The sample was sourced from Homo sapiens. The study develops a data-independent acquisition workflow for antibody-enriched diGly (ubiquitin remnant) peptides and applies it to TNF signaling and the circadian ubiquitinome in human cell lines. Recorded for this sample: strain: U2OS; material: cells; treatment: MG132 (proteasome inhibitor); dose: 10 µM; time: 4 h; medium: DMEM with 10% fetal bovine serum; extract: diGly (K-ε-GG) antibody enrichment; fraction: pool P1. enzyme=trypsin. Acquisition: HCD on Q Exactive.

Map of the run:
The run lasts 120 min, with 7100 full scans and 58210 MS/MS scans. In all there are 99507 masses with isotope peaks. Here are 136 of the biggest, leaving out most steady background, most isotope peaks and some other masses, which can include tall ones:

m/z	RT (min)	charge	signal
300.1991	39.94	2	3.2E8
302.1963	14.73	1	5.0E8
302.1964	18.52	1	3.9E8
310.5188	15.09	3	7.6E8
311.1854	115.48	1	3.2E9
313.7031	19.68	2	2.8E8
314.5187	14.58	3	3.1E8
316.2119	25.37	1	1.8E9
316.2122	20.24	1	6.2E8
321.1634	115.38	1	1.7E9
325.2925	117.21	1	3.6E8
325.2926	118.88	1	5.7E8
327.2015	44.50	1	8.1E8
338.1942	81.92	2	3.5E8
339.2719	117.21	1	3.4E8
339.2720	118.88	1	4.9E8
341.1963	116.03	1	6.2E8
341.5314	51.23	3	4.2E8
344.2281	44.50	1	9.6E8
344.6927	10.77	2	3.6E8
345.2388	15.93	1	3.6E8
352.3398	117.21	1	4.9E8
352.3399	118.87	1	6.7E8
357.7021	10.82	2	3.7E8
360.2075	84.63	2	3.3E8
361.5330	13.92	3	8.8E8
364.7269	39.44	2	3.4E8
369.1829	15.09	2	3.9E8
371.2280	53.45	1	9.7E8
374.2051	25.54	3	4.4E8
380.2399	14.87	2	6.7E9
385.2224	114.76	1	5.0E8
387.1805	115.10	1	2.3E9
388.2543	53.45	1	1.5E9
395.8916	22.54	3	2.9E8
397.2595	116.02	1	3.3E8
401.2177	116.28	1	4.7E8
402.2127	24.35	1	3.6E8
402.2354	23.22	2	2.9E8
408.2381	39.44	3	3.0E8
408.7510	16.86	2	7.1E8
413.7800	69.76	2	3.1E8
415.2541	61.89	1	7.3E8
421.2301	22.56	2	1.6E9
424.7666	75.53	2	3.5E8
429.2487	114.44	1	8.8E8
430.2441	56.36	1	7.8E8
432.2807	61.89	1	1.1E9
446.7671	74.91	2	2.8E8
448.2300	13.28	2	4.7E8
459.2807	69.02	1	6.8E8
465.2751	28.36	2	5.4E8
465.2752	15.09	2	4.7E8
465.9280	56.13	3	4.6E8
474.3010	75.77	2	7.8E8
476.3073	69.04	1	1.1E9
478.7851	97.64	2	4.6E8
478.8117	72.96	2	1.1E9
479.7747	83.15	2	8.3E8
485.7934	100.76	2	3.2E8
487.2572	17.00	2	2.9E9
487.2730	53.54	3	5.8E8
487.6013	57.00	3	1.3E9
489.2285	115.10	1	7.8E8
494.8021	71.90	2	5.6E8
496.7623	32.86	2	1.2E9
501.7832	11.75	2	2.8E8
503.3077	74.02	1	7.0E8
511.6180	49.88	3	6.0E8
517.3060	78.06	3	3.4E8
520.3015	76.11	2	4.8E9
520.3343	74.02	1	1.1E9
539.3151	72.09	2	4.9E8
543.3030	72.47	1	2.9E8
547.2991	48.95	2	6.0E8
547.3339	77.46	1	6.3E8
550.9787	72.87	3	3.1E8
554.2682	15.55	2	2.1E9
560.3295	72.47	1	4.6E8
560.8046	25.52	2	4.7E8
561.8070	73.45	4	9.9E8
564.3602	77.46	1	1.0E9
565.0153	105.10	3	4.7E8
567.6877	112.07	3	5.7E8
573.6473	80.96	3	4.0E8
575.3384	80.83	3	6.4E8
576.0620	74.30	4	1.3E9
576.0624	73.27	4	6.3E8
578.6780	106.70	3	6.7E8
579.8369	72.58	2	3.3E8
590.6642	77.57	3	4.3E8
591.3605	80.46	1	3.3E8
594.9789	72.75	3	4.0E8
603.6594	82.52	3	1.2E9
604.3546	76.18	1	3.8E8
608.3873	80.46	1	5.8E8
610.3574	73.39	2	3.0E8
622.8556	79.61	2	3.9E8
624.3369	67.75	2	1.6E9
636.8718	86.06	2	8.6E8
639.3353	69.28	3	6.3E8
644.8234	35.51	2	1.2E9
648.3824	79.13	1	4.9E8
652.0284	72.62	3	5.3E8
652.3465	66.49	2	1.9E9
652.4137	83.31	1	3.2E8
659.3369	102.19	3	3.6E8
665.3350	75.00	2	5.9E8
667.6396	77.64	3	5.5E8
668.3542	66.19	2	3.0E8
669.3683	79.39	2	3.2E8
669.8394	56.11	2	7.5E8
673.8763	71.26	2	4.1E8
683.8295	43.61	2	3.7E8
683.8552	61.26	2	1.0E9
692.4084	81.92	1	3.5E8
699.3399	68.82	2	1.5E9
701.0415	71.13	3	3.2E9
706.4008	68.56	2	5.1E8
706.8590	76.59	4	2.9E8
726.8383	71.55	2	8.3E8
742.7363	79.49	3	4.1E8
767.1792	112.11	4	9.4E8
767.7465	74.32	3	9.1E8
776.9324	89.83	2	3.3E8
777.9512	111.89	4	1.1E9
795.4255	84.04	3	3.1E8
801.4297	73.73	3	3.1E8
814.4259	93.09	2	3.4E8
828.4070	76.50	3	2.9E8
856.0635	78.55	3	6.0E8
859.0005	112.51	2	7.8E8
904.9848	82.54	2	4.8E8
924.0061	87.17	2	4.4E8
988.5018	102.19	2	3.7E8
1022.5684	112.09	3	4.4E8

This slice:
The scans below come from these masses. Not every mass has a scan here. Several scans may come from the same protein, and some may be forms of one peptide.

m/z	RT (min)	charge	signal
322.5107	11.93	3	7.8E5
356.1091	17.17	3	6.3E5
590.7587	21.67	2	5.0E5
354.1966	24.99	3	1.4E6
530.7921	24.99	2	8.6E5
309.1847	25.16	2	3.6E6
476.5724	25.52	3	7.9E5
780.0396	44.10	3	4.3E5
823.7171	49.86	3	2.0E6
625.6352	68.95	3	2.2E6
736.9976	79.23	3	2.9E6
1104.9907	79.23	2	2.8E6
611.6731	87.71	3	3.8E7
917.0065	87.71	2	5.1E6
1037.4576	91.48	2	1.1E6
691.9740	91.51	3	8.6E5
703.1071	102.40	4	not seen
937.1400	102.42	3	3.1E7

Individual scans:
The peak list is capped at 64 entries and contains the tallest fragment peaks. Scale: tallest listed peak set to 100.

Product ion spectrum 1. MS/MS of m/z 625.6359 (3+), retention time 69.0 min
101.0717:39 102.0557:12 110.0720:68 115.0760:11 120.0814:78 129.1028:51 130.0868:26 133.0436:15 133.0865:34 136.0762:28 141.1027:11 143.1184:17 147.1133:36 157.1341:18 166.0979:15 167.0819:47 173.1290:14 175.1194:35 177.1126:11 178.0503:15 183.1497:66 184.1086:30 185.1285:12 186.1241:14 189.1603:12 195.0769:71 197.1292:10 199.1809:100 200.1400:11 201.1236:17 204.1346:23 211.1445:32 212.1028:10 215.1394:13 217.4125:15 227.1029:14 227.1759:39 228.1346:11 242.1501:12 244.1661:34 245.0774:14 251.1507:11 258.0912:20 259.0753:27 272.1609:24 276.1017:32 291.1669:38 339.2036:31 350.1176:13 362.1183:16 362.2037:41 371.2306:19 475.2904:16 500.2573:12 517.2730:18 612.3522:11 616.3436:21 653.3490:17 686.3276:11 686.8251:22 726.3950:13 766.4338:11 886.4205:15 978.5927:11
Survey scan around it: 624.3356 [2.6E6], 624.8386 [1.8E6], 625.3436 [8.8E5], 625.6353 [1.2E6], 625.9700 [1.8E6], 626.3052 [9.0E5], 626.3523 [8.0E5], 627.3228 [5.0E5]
Peptide candidates:
1) QM(ox)PLQFDLC(cam)NHIASGK (almost certain)
Ion assignments: 147.1133 -> y1, 204.1346 -> y2, 291.1669 -> y3, 362.2037 -> y4, 475.2904 -> y5, 612.3522 -> y6, 726.3950 -> y7, 886.4205 -> y8, 500.2573 -> y9^2, 276.1017 -> b2, 129.1028 -> y1-H2O, 130.0868 -> y1-NH3, 186.1241 -> y2-H2O, 686.3276 -> y12-H2O^2, 686.8251 -> y12-NH3^2, 212.1028 -> b2-CH4SO, 258.0912 -> b2-H2O, 259.0753 -> b2-NH3, 101.0717 -> a1, 272.1609 -> int. IAS, 339.2036 -> int. PLQ, 110.0720 -> immonium H, 120.0814 -> immonium F, 133.0436 -> immonium C(cam)

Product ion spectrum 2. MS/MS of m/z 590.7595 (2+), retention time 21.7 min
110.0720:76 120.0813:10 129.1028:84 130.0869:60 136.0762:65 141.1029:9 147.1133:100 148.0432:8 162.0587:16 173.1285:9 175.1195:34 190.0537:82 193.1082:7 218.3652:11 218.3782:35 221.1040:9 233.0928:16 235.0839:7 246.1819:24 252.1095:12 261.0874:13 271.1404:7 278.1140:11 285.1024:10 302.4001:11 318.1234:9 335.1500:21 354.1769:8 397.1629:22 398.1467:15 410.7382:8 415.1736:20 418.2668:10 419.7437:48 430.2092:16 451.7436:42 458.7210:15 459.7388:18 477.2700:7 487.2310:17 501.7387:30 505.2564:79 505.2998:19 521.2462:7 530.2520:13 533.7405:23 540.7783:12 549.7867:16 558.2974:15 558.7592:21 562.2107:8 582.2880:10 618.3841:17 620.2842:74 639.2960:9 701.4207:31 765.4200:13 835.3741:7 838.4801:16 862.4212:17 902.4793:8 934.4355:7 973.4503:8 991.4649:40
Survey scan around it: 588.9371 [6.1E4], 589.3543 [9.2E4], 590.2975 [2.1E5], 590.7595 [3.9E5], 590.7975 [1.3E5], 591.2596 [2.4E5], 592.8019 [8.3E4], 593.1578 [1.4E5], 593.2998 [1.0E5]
Peptide candidates:
1) (ac)-M(ox)EK(gg)DGLC(cam)R (almost certain)
Ion assignments: 175.1195 -> y1, 335.1500 -> y2, 505.2564 -> y4, 620.2842 -> y5, 862.4212 -> y6, 991.4649 -> y7, 190.0537 -> b1, 318.1234 -> y2-NH3, 973.4503 -> y7-H2O, 487.2310 -> y7-H2O^2, 415.1736 -> b6-NH3^2, 162.0587 -> a1, 558.7592 -> parent-CH4SO^2
Probably co-isolated: YNHM(ox)LSATVK/2 at m/z 590.30, with 147.1133 -> y1, 246.1819 -> y2, 278.1140 -> b2, 418.2668 -> y4, 505.2998 -> y5, 562.2107 -> b4, 618.3841 -> y6, 765.4200 -> y7, 902.4793 -> y8

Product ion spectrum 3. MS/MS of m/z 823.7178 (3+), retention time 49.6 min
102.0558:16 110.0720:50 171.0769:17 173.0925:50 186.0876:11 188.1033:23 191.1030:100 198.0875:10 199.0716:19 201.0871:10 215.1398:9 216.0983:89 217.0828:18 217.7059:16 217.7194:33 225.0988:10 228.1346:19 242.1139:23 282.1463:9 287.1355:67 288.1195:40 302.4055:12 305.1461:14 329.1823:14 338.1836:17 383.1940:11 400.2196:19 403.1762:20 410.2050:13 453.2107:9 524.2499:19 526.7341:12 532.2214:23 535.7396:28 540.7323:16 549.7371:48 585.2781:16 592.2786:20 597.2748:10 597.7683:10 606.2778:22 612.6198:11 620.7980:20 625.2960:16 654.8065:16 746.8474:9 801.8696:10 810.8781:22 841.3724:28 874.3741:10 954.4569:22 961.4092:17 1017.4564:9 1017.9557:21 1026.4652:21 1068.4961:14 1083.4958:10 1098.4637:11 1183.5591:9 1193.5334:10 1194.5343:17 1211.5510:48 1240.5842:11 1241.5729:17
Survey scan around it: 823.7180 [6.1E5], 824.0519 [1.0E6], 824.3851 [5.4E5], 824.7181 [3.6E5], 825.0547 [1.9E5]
Peptide candidates:
1) C(cam)K(gg)ENLDSHLPPSQNTSELNTA (almost certain)
Ion assignments: 191.1030 -> y2, 305.1461 -> y3, 403.1762 -> b2, 532.2214 -> b3, 874.3741 -> b6, 961.4092 -> b7, 1098.4637 -> b8, 549.7371 -> b8^2, 1211.5510 -> b9, 606.2778 -> b9^2, 654.8065 -> b10^2, 746.8474 -> b12^2, 810.8781 -> b13^2, 1026.4652 -> b17^2, 173.0925 -> y2-H2O, 287.1355 -> y3-H2O, 288.1195 -> y3-NH3, 400.2196 -> y4-H2O, 1240.5842 -> y12-H2O, 1241.5729 -> y12-NH3, 540.7323 -> b8-H2O^2, 1193.5334 -> b9-H2O, 1194.5343 -> b9-NH3, 597.2748 -> b9-H2O^2, 597.7683 -> b9-NH3^2, 801.8696 -> b13-H2O^2, 1017.4564 -> b17-H2O^2, 1017.9557 -> b17-NH3^2, 1183.5591 -> a9, 188.1033 -> int. SQ-CO, 198.0875 -> int. SQ-H2O, 199.0716 -> int. SE-H2O, 216.0983 -> int. SQ, 217.0828 -> int. SE, 225.0988 -> int. SH, 228.1346 -> int. NL, 282.1463 -> int. PPS, 329.1823 -> int. LNT, 338.1836 -> int. SHL, 410.2050 -> int. PPSQ, 453.2107 -> int. LDSH, 524.2499 -> int. PPSQN, 625.2960 -> int. PPSQNT, 102.0558 -> immonium E, 110.0720 -> immonium H

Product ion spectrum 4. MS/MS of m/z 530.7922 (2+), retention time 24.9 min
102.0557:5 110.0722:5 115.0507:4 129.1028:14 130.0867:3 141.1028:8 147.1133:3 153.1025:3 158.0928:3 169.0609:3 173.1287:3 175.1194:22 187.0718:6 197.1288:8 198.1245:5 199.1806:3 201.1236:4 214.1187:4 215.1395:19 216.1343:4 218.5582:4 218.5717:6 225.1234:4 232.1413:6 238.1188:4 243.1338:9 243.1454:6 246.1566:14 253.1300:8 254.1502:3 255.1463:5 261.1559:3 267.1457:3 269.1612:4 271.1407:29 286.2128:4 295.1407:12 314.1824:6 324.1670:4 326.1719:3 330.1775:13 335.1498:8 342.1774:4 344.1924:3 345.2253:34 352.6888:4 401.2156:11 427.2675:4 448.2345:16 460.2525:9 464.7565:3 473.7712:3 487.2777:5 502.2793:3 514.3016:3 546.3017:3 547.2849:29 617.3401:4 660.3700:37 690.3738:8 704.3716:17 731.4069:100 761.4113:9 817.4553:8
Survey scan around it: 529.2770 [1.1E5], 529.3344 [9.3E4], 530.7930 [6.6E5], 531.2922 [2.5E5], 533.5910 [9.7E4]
Peptide candidates:
1) SK(gg)ALSDLGR (almost certain)
Ion assignments: 175.1194 -> y1, 232.1413 -> y2, 345.2253 -> y3, 460.2525 -> y4, 547.2849 -> y5, 660.3700 -> y6, 731.4069 -> y7, 487.2777 -> y8^2, 330.1775 -> b2, 401.2156 -> b3, 514.3016 -> b4, 158.0928 -> y1-NH3, 173.1287 -> int. LS-CO, 201.1236 -> int. LS, 314.1824 -> int. K(gg)A, 427.2675 -> int. K(gg)AL

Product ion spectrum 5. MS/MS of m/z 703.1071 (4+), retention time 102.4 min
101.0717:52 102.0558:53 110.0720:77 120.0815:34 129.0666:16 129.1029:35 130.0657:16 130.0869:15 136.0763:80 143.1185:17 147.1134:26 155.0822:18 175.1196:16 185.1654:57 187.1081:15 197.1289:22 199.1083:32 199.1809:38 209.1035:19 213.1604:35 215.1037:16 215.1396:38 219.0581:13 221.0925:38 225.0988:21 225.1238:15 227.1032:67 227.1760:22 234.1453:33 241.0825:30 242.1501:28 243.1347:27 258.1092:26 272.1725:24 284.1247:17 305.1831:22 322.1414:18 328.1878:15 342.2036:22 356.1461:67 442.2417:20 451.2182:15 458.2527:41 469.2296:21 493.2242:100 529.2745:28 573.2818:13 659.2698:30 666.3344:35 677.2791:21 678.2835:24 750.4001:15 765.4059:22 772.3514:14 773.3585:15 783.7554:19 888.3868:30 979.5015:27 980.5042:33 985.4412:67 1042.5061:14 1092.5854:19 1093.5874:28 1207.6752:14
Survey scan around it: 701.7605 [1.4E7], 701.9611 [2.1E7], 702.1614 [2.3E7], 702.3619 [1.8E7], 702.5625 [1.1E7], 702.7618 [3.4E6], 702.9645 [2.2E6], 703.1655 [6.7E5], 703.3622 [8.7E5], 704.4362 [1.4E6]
Peptide candidates:
1) GSSDVDQLGK(gg)ILDVIGLPGEEDWPR (highly likely)
Ion assignments: 175.1196 -> y1, 272.1725 -> y2, 458.2527 -> y3, 573.2818 -> y4, 888.3868 -> y7, 985.4412 -> y8, 493.2242 -> y8^2, 750.4001 -> y19^3, 101.0717 -> immonium Q, 102.0558 -> immonium E

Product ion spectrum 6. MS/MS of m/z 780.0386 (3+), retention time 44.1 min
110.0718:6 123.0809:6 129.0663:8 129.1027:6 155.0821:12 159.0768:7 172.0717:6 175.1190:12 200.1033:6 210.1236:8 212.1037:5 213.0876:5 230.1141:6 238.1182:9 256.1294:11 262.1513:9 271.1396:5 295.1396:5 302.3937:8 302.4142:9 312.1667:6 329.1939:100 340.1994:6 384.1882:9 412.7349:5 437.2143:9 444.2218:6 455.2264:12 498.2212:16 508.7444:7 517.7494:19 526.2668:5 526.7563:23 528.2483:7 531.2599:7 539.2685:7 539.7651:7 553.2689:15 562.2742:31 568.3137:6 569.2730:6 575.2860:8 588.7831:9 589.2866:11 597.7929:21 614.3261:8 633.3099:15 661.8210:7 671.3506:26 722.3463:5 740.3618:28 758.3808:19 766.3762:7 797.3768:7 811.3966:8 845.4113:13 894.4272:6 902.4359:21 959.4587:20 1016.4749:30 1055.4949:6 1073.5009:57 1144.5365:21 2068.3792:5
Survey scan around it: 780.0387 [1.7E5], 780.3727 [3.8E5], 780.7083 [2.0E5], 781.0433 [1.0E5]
Peptide candidates:
1) K(gg)PDLGDPGTGAAAGGGGSSGGLDGPR (almost certain)
Ion assignments: 175.1190 -> y1, 329.1939 -> y3, 444.2218 -> y4, 614.3261 -> y6, 671.3506 -> y7, 758.3808 -> y8, 845.4113 -> y9, 902.4359 -> y10, 959.4587 -> y11, 1016.4749 -> y12, 508.7444 -> y12^2, 1073.5009 -> y13, 1144.5365 -> y14, 340.1994 -> b2, 455.2264 -> b3, 568.3137 -> b4, 740.3618 -> b6, 894.4272 -> b8, 526.7563 -> b10^2, 562.2742 -> b11^2, 597.7929 -> b12^2, 633.3099 -> b13^2, 661.8210 -> b14^2, 312.1667 -> y3-NH3, 1055.4949 -> y13-H2O, 528.2483 -> y13-H2O^2, 437.2143 -> b3-H2O, 722.3463 -> b6-H2O, 517.7494 -> b10-H2O^2, 553.2689 -> b11-H2O^2, 588.7831 -> b12-H2O^2, 589.2866 -> b12-NH3^2, 129.0663 -> int. GA, 155.0821 -> int. PG, 159.0768 -> int. GT, 172.0717 -> int. GGG, 200.1033 -> int. GAA, 212.1037 -> int. TGA-H2O, 213.0876 -> int. PD, 230.1141 -> int. TGA, 238.1182 -> int. PGT-H2O, 256.1294 -> int. PGT, 271.1396 -> int. GAAA, 384.1882 -> int. PGTGA, 498.2212 -> int. PDLGD

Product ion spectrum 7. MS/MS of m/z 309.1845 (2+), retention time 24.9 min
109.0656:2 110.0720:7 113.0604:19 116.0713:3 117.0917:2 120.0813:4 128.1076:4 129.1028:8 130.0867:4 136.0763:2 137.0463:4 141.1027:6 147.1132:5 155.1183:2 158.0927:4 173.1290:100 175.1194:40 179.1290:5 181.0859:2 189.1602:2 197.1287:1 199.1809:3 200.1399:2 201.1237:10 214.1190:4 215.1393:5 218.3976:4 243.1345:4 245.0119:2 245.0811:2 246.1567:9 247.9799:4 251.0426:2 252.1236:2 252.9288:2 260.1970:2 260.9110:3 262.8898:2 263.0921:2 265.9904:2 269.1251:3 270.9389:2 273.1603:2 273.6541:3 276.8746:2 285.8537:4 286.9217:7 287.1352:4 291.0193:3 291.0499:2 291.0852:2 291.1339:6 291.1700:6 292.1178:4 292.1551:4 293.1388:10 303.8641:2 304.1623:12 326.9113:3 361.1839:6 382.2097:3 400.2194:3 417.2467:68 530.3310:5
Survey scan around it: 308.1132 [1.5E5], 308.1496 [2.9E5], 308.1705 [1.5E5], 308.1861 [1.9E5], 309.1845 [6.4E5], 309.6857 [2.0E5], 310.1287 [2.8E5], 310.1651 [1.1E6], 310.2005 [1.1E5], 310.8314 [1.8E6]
Peptide candidates: no peptide assigned

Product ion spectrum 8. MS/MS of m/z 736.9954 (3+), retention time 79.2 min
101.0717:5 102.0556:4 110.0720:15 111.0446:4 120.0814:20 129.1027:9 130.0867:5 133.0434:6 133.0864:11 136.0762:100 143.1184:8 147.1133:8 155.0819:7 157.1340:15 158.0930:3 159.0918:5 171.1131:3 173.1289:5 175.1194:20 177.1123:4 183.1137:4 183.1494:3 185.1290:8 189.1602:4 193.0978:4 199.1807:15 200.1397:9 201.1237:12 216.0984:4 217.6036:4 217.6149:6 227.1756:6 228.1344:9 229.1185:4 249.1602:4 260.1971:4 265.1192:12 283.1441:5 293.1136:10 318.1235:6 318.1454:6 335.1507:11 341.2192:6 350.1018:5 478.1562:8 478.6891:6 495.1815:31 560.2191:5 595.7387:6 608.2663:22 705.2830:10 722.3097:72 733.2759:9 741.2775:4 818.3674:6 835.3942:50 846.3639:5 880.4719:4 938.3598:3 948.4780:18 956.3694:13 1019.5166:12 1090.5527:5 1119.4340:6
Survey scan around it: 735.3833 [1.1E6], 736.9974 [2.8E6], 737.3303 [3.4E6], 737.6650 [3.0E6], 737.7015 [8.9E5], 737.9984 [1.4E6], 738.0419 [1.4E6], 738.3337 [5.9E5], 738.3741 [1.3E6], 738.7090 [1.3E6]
Peptide candidates:
1) YESDM(ox)VTGGYAALINLC(cam)C(cam)R (almost certain)
Ion assignments: 175.1194 -> y1, 335.1507 -> y2, 608.2663 -> y4, 722.3097 -> y5, 835.3942 -> y6, 948.4780 -> y7, 1019.5166 -> y8, 1090.5527 -> y9, 293.1136 -> b2, 741.2775 -> b6, 956.3694 -> b9, 1119.4340 -> b10, 158.0930 -> y1-NH3, 318.1235 -> y2-NH3, 478.1562 -> y3-NH3, 705.2830 -> y5-NH3, 818.3674 -> y6-NH3, 938.3598 -> b9-H2O, 265.1192 -> a2, 157.1340 -> int. AL-CO, 173.1289 -> int. VT-CO, 183.1137 -> int. VT-H2O, 185.1290 -> int. AL, 199.1807 -> int. LI-CO, 200.1397 -> int. IN-CO, 201.1237 -> int. VT, 216.0984 -> int. TGG, 227.1756 -> int. LI, 228.1344 -> int. IN, 341.2192 -> int. LIN, 350.1018 -> int. SDM(ox), 102.0556 -> immonium E, 133.0434 -> immonium C(cam), 136.0762 -> immonium Y

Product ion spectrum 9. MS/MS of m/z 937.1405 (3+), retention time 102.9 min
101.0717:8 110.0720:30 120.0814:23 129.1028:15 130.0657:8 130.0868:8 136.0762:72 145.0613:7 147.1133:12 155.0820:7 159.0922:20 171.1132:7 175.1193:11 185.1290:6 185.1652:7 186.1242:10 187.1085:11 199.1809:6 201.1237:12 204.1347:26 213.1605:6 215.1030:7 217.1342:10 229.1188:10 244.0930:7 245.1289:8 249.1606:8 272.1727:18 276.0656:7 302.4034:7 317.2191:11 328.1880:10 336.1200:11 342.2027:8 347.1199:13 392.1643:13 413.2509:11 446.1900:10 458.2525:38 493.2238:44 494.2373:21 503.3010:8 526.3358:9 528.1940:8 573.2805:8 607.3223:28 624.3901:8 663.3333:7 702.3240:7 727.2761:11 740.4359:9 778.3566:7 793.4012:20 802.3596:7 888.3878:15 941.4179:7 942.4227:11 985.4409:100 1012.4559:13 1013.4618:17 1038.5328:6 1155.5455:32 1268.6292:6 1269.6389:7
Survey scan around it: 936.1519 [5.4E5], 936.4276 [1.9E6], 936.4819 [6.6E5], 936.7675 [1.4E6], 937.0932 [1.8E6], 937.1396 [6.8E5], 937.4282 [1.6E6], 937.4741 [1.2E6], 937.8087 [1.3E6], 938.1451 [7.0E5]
The same neutral mass as scan 5, in a different charge state and at about the same time. Shared peaks include scan 5's y1, y2, y3, y4, y7, y8 and y8^2.
Peptide candidates:
1) GSSDVDQLGK(gg)ILDVIGLPGEEDWPR (almost certain)
Ion assignments: 175.1193 -> y1, 272.1727 -> y2, 458.2525 -> y3, 573.2805 -> y4, 702.3240 -> y5, 888.3878 -> y7, 985.4409 -> y8, 493.2238 -> y8^2, 1155.5455 -> y10, 1268.6292 -> y11, 145.0613 -> b2, 347.1199 -> b4, 446.1900 -> b5, 802.3596 -> b8, 328.1880 -> int. LDV, 342.2027 -> int. ILD, 413.2509 -> int. LGK(gg), 526.3358 -> int. LGK(gg)I, 528.1940 -> int. PGEED, 101.0717 -> immonium Q, 159.0922 -> immonium W, 1269.6389 -> y11 iso1
Probably co-isolated: DLQHIWPFM(ox)YGDYIAYDC(cam)WLGK/3 at m/z 936.43, with 147.1133 -> y1, 204.1347 -> y2, 229.1188 -> b2, 317.2191 -> y3, 494.2373 -> b4, 503.3010 -> y4, 607.3223 -> b5, 663.3333 -> y5, 778.3566 -> y6, 793.4012 -> b6, 941.4179 -> y7, 1012.4559 -> y8

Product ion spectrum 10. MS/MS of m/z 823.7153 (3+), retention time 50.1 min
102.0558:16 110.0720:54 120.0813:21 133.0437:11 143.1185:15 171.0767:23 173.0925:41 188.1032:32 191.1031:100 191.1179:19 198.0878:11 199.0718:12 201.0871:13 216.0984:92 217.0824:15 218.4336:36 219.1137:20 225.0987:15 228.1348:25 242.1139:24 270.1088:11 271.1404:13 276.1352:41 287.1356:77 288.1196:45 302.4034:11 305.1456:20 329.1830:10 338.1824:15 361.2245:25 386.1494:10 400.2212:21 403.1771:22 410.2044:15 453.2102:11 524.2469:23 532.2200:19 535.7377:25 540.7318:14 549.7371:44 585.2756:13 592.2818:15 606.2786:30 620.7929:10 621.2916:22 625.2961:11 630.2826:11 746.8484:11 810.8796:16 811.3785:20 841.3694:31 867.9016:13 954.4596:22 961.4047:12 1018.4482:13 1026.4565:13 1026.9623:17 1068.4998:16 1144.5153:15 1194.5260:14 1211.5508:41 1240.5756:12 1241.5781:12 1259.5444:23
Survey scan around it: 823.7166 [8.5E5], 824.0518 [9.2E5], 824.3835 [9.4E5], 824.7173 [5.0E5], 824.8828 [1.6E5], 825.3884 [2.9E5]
The same precursor as scan 3. The peaks in common include that scan's b8^2, b9, b9^2, b12^2, b13^2, b17^2, y2 and y3.
Peptide candidates:
1) C(cam)K(gg)ENLDSHLPPSQNTSELNTA (almost certain)
Ion assignments: 191.1031 -> y2, 305.1456 -> y3, 403.1771 -> b2, 532.2200 -> b3, 961.4047 -> b7, 549.7371 -> b8^2, 1211.5508 -> b9, 606.2786 -> b9^2, 746.8484 -> b12^2, 810.8796 -> b13^2, 867.9016 -> b14^2, 1026.4565 -> b17^2, 173.0925 -> y2-H2O, 287.1356 -> y3-H2O, 288.1196 -> y3-NH3, 400.2212 -> y4-H2O, 1144.5153 -> y11-NH3, 1240.5756 -> y12-H2O, 1241.5781 -> y12-NH3, 386.1494 -> b2-NH3, 540.7318 -> b8-H2O^2, 1194.5260 -> b9-NH3, 133.0437 -> a1, 188.1032 -> int. SQ-CO, 198.0878 -> int. SQ-H2O, 199.0718 -> int. SE-H2O, 216.0984 -> int. SQ, 217.0824 -> int. SE, 225.0987 -> int. SH, 228.1348 -> int. NL, 329.1830 -> int. LNT, 338.1824 -> int. SHL, 410.2044 -> int. PPSQ, 453.2102 -> int. LDSH, 524.2469 -> int. PPSQN, 625.2961 -> int. PPSQNT, 102.0558 -> immonium E, 110.0720 -> immonium H, 811.3785 -> b13^2 iso1, 1026.9623 -> b17^2 iso1

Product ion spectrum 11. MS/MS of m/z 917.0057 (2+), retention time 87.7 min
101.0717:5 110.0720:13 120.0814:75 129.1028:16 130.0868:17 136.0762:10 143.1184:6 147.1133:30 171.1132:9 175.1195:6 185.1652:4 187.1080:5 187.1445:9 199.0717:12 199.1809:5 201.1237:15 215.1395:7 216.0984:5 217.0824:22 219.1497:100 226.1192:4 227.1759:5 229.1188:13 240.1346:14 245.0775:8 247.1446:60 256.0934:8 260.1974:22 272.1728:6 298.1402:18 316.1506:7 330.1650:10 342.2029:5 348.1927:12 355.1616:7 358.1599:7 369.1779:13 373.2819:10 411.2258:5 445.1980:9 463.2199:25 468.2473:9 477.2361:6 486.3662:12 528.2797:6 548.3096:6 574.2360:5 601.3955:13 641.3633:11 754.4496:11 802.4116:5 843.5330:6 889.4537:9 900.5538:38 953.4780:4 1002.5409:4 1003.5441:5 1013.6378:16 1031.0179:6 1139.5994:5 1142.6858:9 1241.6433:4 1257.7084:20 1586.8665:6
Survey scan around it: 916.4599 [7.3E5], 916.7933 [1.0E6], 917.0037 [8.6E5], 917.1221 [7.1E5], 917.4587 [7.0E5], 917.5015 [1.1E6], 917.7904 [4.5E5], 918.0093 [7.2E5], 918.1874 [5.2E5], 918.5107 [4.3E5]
Peptide candidates:
1) FVTDIDELGK(gg)DLLLK (almost certain)
Ion assignments: 147.1133 -> y1, 260.1974 -> y2, 373.2819 -> y3, 486.3662 -> y4, 601.3955 -> y5, 843.5330 -> y6, 900.5538 -> y7, 1013.6378 -> y8, 1142.6858 -> y9, 1257.7084 -> y10, 1586.8665 -> y13, 247.1446 -> b2, 348.1927 -> b3, 463.2199 -> b4, 129.1028 -> y1-H2O, 130.0868 -> y1-NH3, 219.1497 -> a2, 143.1184 -> int. LG-CO, 171.1132 -> int. LG, 199.0717 -> int. TD-H2O, 199.1809 -> int. LL-CO, 201.1237 -> int. VT, 217.0824 -> int. TD, 227.1759 -> int. LL, 229.1188 -> int. DI, 245.0775 -> int. DE, 298.1402 -> int. VTD-H2O, 316.1506 -> int. VTD, 330.1650 -> int. TDI, 342.2029 -> int. DLL, 358.1599 -> int. IDE, 528.2797 -> int. LGK(gg)D, 120.0814 -> immonium F

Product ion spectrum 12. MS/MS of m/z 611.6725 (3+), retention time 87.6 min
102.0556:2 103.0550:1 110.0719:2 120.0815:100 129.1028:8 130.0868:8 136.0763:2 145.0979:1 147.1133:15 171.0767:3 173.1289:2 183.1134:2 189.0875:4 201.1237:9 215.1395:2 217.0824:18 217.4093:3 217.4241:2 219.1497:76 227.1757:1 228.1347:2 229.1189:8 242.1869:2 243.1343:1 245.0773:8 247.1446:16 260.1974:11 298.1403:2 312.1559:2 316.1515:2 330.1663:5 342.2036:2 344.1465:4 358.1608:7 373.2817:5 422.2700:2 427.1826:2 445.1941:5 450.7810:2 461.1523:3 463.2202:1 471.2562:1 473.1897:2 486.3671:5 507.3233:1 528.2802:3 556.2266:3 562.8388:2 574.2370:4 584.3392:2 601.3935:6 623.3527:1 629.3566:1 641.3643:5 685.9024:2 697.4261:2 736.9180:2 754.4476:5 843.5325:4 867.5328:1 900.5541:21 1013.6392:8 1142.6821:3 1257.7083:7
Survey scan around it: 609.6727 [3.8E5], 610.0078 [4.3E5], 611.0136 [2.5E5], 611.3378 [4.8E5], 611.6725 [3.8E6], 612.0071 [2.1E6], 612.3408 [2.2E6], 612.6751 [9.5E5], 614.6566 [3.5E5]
The same neutral mass as scan 11, at another charge and at about the same time. The peaks in common include that scan's y3, y4, y5, y6, y7, y8, y9 and y10.
Peptide candidates:
1) FVTDIDELGK(gg)DLLLK (almost certain)
Ion assignments: 147.1133 -> y1, 260.1974 -> y2, 373.2817 -> y3, 486.3671 -> y4, 601.3935 -> y5, 843.5325 -> y6, 422.2700 -> y6^2, 900.5541 -> y7, 450.7810 -> y7^2, 1013.6392 -> y8, 507.3233 -> y8^2, 1142.6821 -> y9, 1257.7083 -> y10, 629.3566 -> y10^2, 685.9024 -> y11^2, 247.1446 -> b2, 463.2202 -> b4, 129.1028 -> y1-H2O, 130.0868 -> y1-NH3, 242.1869 -> y2-H2O, 562.8388 -> y9-H2O^2, 219.1497 -> a2, 173.1289 -> int. VT-CO, 183.1134 -> int. VT-H2O, 189.0875 -> int. TD-CO, 201.1237 -> int. VT, 215.1395 -> int. EL-CO, 217.0824 -> int. TD, 227.1757 -> int. LL, 229.1189 -> int. DI, 243.1343 -> int. EL, 245.0773 -> int. DE, 298.1403 -> int. VTD-H2O, 312.1559 -> int. TDI-H2O, 316.1515 -> int. VTD, 330.1663 -> int. TDI, 342.2036 -> int. DLL, 344.1465 -> int. DID, 358.1608 -> int. IDE, 445.1941 -> int. TDID, 471.2562 -> int. K(gg)DL, 473.1897 -> int. DIDE, 528.2802 -> int. LGK(gg)D, 584.3392 -> int. K(gg)DLL, 102.0556 -> immonium E, 120.0815 -> immonium F

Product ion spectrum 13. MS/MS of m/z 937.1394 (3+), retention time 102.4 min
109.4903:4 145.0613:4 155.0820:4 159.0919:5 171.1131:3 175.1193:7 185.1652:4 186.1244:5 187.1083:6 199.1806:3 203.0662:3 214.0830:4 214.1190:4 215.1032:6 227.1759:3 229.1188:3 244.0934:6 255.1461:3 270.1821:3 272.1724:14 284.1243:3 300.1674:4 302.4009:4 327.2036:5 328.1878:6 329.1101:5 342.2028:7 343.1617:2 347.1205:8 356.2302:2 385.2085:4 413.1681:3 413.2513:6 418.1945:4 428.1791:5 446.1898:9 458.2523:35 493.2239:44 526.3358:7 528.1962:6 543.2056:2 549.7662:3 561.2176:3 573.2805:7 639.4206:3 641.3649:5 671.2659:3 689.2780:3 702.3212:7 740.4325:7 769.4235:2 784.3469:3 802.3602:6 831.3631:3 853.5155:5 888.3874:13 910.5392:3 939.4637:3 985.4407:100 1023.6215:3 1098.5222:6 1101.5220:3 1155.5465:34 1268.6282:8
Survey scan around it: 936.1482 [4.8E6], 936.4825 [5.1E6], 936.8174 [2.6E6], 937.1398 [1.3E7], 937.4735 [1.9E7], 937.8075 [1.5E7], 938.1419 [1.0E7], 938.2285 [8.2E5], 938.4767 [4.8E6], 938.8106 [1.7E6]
The same neutral mass as scan 5, at another charge and at about the same time. Recurring here: that scan's y1, y2, y3, y4, y7, y8 and y8^2.
Peptide candidates:
1) GSSDVDQLGK(gg)ILDVIGLPGEEDWPR (almost certain)
Ion assignments: 175.1193 -> y1, 272.1724 -> y2, 458.2523 -> y3, 573.2805 -> y4, 702.3212 -> y5, 831.3631 -> y6, 888.3874 -> y7, 985.4407 -> y8, 493.2239 -> y8^2, 1098.5222 -> y9, 549.7662 -> y9^2, 1155.5465 -> y10, 1268.6282 -> y11, 145.0613 -> b2, 347.1205 -> b4, 446.1898 -> b5, 561.2176 -> b6, 689.2780 -> b7, 802.3602 -> b8, 1101.5220 -> b10, 255.1461 -> y2-NH3, 214.0830 -> b3-H2O, 329.1101 -> b4-H2O, 428.1791 -> b5-H2O, 543.2056 -> b6-H2O, 671.2659 -> b7-H2O, 784.3469 -> b8-H2O, 418.1945 -> a5, 155.0820 -> int. PG, 171.1131 -> int. LG, 187.1083 -> int. DV-CO, 199.1806 -> int. IL-CO, 203.0662 -> int. SD, 215.1032 -> int. DV, 227.1759 -> int. IL, 229.1188 -> int. LD, 244.0934 -> int. DQ, 270.1821 -> int. VIG, 284.1243 -> int. PGE, 300.1674 -> int. GK(gg), 328.1878 -> int. LDV, 342.2028 -> int. ILD, 343.1617 -> int. VDQ, 356.2302 -> int. K(gg)I, 385.2085 -> int. DVIG, 413.1681 -> int. PGEE, 413.2513 -> int. LGK(gg), 526.3358 -> int. LGK(gg)I, 528.1962 -> int. PGEED, 159.0919 -> immonium W

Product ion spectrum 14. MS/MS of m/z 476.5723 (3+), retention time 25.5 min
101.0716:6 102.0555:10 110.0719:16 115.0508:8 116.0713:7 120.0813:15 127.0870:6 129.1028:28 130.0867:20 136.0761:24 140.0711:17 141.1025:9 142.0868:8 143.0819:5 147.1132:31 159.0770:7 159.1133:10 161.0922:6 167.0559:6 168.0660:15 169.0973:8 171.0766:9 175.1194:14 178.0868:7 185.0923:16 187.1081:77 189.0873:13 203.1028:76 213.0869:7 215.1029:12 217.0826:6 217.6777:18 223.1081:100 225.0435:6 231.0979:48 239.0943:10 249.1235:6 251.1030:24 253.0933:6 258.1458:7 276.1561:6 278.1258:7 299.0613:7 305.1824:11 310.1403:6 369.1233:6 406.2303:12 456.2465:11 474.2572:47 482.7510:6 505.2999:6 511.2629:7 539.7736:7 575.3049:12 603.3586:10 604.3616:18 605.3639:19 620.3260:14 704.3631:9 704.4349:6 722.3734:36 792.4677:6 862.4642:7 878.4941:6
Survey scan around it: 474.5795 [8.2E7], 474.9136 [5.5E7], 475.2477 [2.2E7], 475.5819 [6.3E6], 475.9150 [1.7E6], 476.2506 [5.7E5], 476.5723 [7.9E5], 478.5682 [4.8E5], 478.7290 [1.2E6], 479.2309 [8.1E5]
Peptide candidates:
1) SYVSEK(gg)DVTSAK (almost certain)
Ion assignments: 147.1132 -> y1, 305.1824 -> y3, 406.2303 -> y4, 505.2999 -> y5, 620.3260 -> y6, 862.4642 -> y7, 539.7736 -> y9^2, 251.1030 -> b2, 129.1028 -> y1-H2O, 130.0867 -> y1-NH3, 223.1081 -> a2, 102.0555 -> immonium E, 136.0761 -> immonium Y

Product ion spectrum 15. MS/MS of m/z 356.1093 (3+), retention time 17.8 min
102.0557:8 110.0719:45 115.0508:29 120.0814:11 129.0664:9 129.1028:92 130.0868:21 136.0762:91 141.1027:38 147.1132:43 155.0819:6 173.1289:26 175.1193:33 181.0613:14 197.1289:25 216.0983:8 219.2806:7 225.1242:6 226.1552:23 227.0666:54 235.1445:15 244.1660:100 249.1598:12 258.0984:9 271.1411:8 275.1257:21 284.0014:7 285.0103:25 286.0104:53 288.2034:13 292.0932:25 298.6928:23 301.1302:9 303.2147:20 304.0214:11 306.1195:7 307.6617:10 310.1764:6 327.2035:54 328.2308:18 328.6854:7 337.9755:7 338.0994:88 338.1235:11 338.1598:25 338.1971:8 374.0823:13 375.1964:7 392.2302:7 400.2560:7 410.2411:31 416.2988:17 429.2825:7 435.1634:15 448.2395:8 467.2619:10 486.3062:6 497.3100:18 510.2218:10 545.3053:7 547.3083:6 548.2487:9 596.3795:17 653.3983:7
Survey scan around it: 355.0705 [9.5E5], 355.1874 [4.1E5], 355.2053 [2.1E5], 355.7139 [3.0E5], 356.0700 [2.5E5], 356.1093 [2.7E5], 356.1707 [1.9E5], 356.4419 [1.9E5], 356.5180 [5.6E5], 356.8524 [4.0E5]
Peptide candidates: unidentified

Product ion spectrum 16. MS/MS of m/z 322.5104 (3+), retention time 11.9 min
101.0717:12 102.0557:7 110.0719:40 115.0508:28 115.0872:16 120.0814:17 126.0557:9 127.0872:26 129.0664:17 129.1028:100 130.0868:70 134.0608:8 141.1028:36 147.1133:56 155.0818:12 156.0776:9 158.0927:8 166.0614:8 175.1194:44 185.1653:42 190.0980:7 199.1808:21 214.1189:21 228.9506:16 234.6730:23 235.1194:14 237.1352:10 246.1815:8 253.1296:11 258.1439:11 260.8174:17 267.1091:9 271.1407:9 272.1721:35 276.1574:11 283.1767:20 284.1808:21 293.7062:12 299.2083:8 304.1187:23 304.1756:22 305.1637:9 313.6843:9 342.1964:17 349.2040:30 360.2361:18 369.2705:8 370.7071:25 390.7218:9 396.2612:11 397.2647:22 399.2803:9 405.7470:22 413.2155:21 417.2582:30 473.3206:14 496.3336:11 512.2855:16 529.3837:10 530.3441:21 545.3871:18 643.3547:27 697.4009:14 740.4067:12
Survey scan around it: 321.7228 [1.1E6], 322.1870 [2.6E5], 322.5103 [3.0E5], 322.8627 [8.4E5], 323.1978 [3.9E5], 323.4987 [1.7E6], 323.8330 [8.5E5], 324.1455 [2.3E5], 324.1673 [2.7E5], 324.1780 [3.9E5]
Peptide candidates:
1) AGPPPEK(gg)R (highly likely)
Ion assignments: 175.1194 -> y1, 417.2582 -> y2, 643.3547 -> y4, 740.4067 -> y5, 370.7071 -> y5^2, 129.0664 -> b2, 158.0927 -> y1-NH3, 305.1637 -> b4-H2O, 101.0717 -> a2, 102.0557 -> immonium E

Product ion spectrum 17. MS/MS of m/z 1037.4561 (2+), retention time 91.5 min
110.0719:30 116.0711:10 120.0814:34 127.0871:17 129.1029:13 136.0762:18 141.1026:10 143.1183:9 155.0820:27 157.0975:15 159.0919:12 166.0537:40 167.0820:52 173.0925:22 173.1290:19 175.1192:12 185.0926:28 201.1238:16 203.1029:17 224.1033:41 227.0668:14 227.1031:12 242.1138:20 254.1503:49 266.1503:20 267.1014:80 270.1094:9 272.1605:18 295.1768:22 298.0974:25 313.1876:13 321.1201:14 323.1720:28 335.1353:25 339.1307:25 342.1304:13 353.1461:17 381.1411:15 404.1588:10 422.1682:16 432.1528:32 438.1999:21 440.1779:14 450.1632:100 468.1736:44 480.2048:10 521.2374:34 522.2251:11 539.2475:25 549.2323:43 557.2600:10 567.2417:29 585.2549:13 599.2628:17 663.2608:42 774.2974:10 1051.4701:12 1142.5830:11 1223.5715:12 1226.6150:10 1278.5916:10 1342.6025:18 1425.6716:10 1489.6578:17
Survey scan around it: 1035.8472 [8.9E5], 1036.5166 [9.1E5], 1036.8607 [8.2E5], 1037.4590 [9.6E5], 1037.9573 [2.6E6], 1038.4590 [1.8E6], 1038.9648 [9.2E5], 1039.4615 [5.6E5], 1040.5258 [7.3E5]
Peptide candidates:
1) EDGPSVFGSFFLQHC(cam)VTM(ox) (highly likely)
Ion assignments: 166.0537 -> y1, 267.1014 -> y2, 663.2608 -> y5, 1051.4701 -> y8, 1342.6025 -> y11, 1489.6578 -> y12, 585.2549 -> b6, 203.1029 -> y2-CH4SO, 599.2628 -> y5-CH4SO, 774.2974 -> y6-NH3, 1278.5916 -> y11-CH4SO, 1425.6716 -> y12-CH4SO, 227.0668 -> b2-H2O, 381.1411 -> b4-H2O, 468.1736 -> b5-H2O, 567.2417 -> b6-H2O, 557.2600 -> a6, 224.1033 -> int. GPS-H2O, 242.1138 -> int. GPS, 270.1094 -> int. DGP, 110.0719 -> immonium H, 120.0814 -> immonium F

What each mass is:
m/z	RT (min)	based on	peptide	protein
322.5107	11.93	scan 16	AGPPPEK(gg)R	HNRNPUL1
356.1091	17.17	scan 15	unassigned	-
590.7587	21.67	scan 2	(ac)-M(ox)EK(gg)DGLC(cam)R	CDK6
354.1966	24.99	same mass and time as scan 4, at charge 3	SK(gg)ALSDLGR	ZC3H7A
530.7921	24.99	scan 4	SK(gg)ALSDLGR	ZC3H7A
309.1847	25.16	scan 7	unassigned	-
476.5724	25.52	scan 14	SYVSEK(gg)DVTSAK	LRPPRC
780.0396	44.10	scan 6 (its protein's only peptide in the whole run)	K(gg)PDLGDPGTGAAAGGGGSSGGLDGPR	PAN3 (rests on one peptide)
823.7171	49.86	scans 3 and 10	C(cam)K(gg)ENLDSHLPPSQNTSELNTA	CDK6
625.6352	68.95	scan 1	QM(ox)PLQFDLC(cam)NHIASGK	ZC3H7A
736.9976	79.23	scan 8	YESDM(ox)VTGGYAALINLC(cam)C(cam)R	LRPPRC
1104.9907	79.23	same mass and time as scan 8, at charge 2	YESDM(ox)VTGGYAALINLC(cam)C(cam)R	LRPPRC
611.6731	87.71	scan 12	FVTDIDELGK(gg)DLLLK	CDK6
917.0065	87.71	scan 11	FVTDIDELGK(gg)DLLLK	CDK6
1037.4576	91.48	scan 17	EDGPSVFGSFFLQHC(cam)VTM(ox)	LRPPRC
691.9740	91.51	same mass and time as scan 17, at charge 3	EDGPSVFGSFFLQHC(cam)VTM(ox)	LRPPRC
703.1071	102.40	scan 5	GSSDVDQLGK(gg)ILDVIGLPGEEDWPR	CDK6
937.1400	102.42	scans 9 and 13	GSSDVDQLGK(gg)ILDVIGLPGEEDWPR	CDK6

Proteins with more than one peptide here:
- Scans 1 and 4: 2 peptides of Zinc finger CCCH domain-containing protein 7A (ZC3H7A, Q8IWR0). These scans cover residues 130-138 and 767-782 of its 971 residues.
- Scans 2, 3, 5, 9, 10, 11, 12 and 13: 4 peptides of Cyclin-dependent kinase 6 (CDK6, Q00534). These scans cover residues 1-8, 221-245, 265-279 and 306-326 of its 326 residues.
- Scans 8, 14 and 17: 3 peptides of Leucine-rich PPR motif-containing protein, mitochondrial (LRPPRC, P42704). These scans cover residues 366-383, 705-723 and 1327-1338 of its 1394 residues.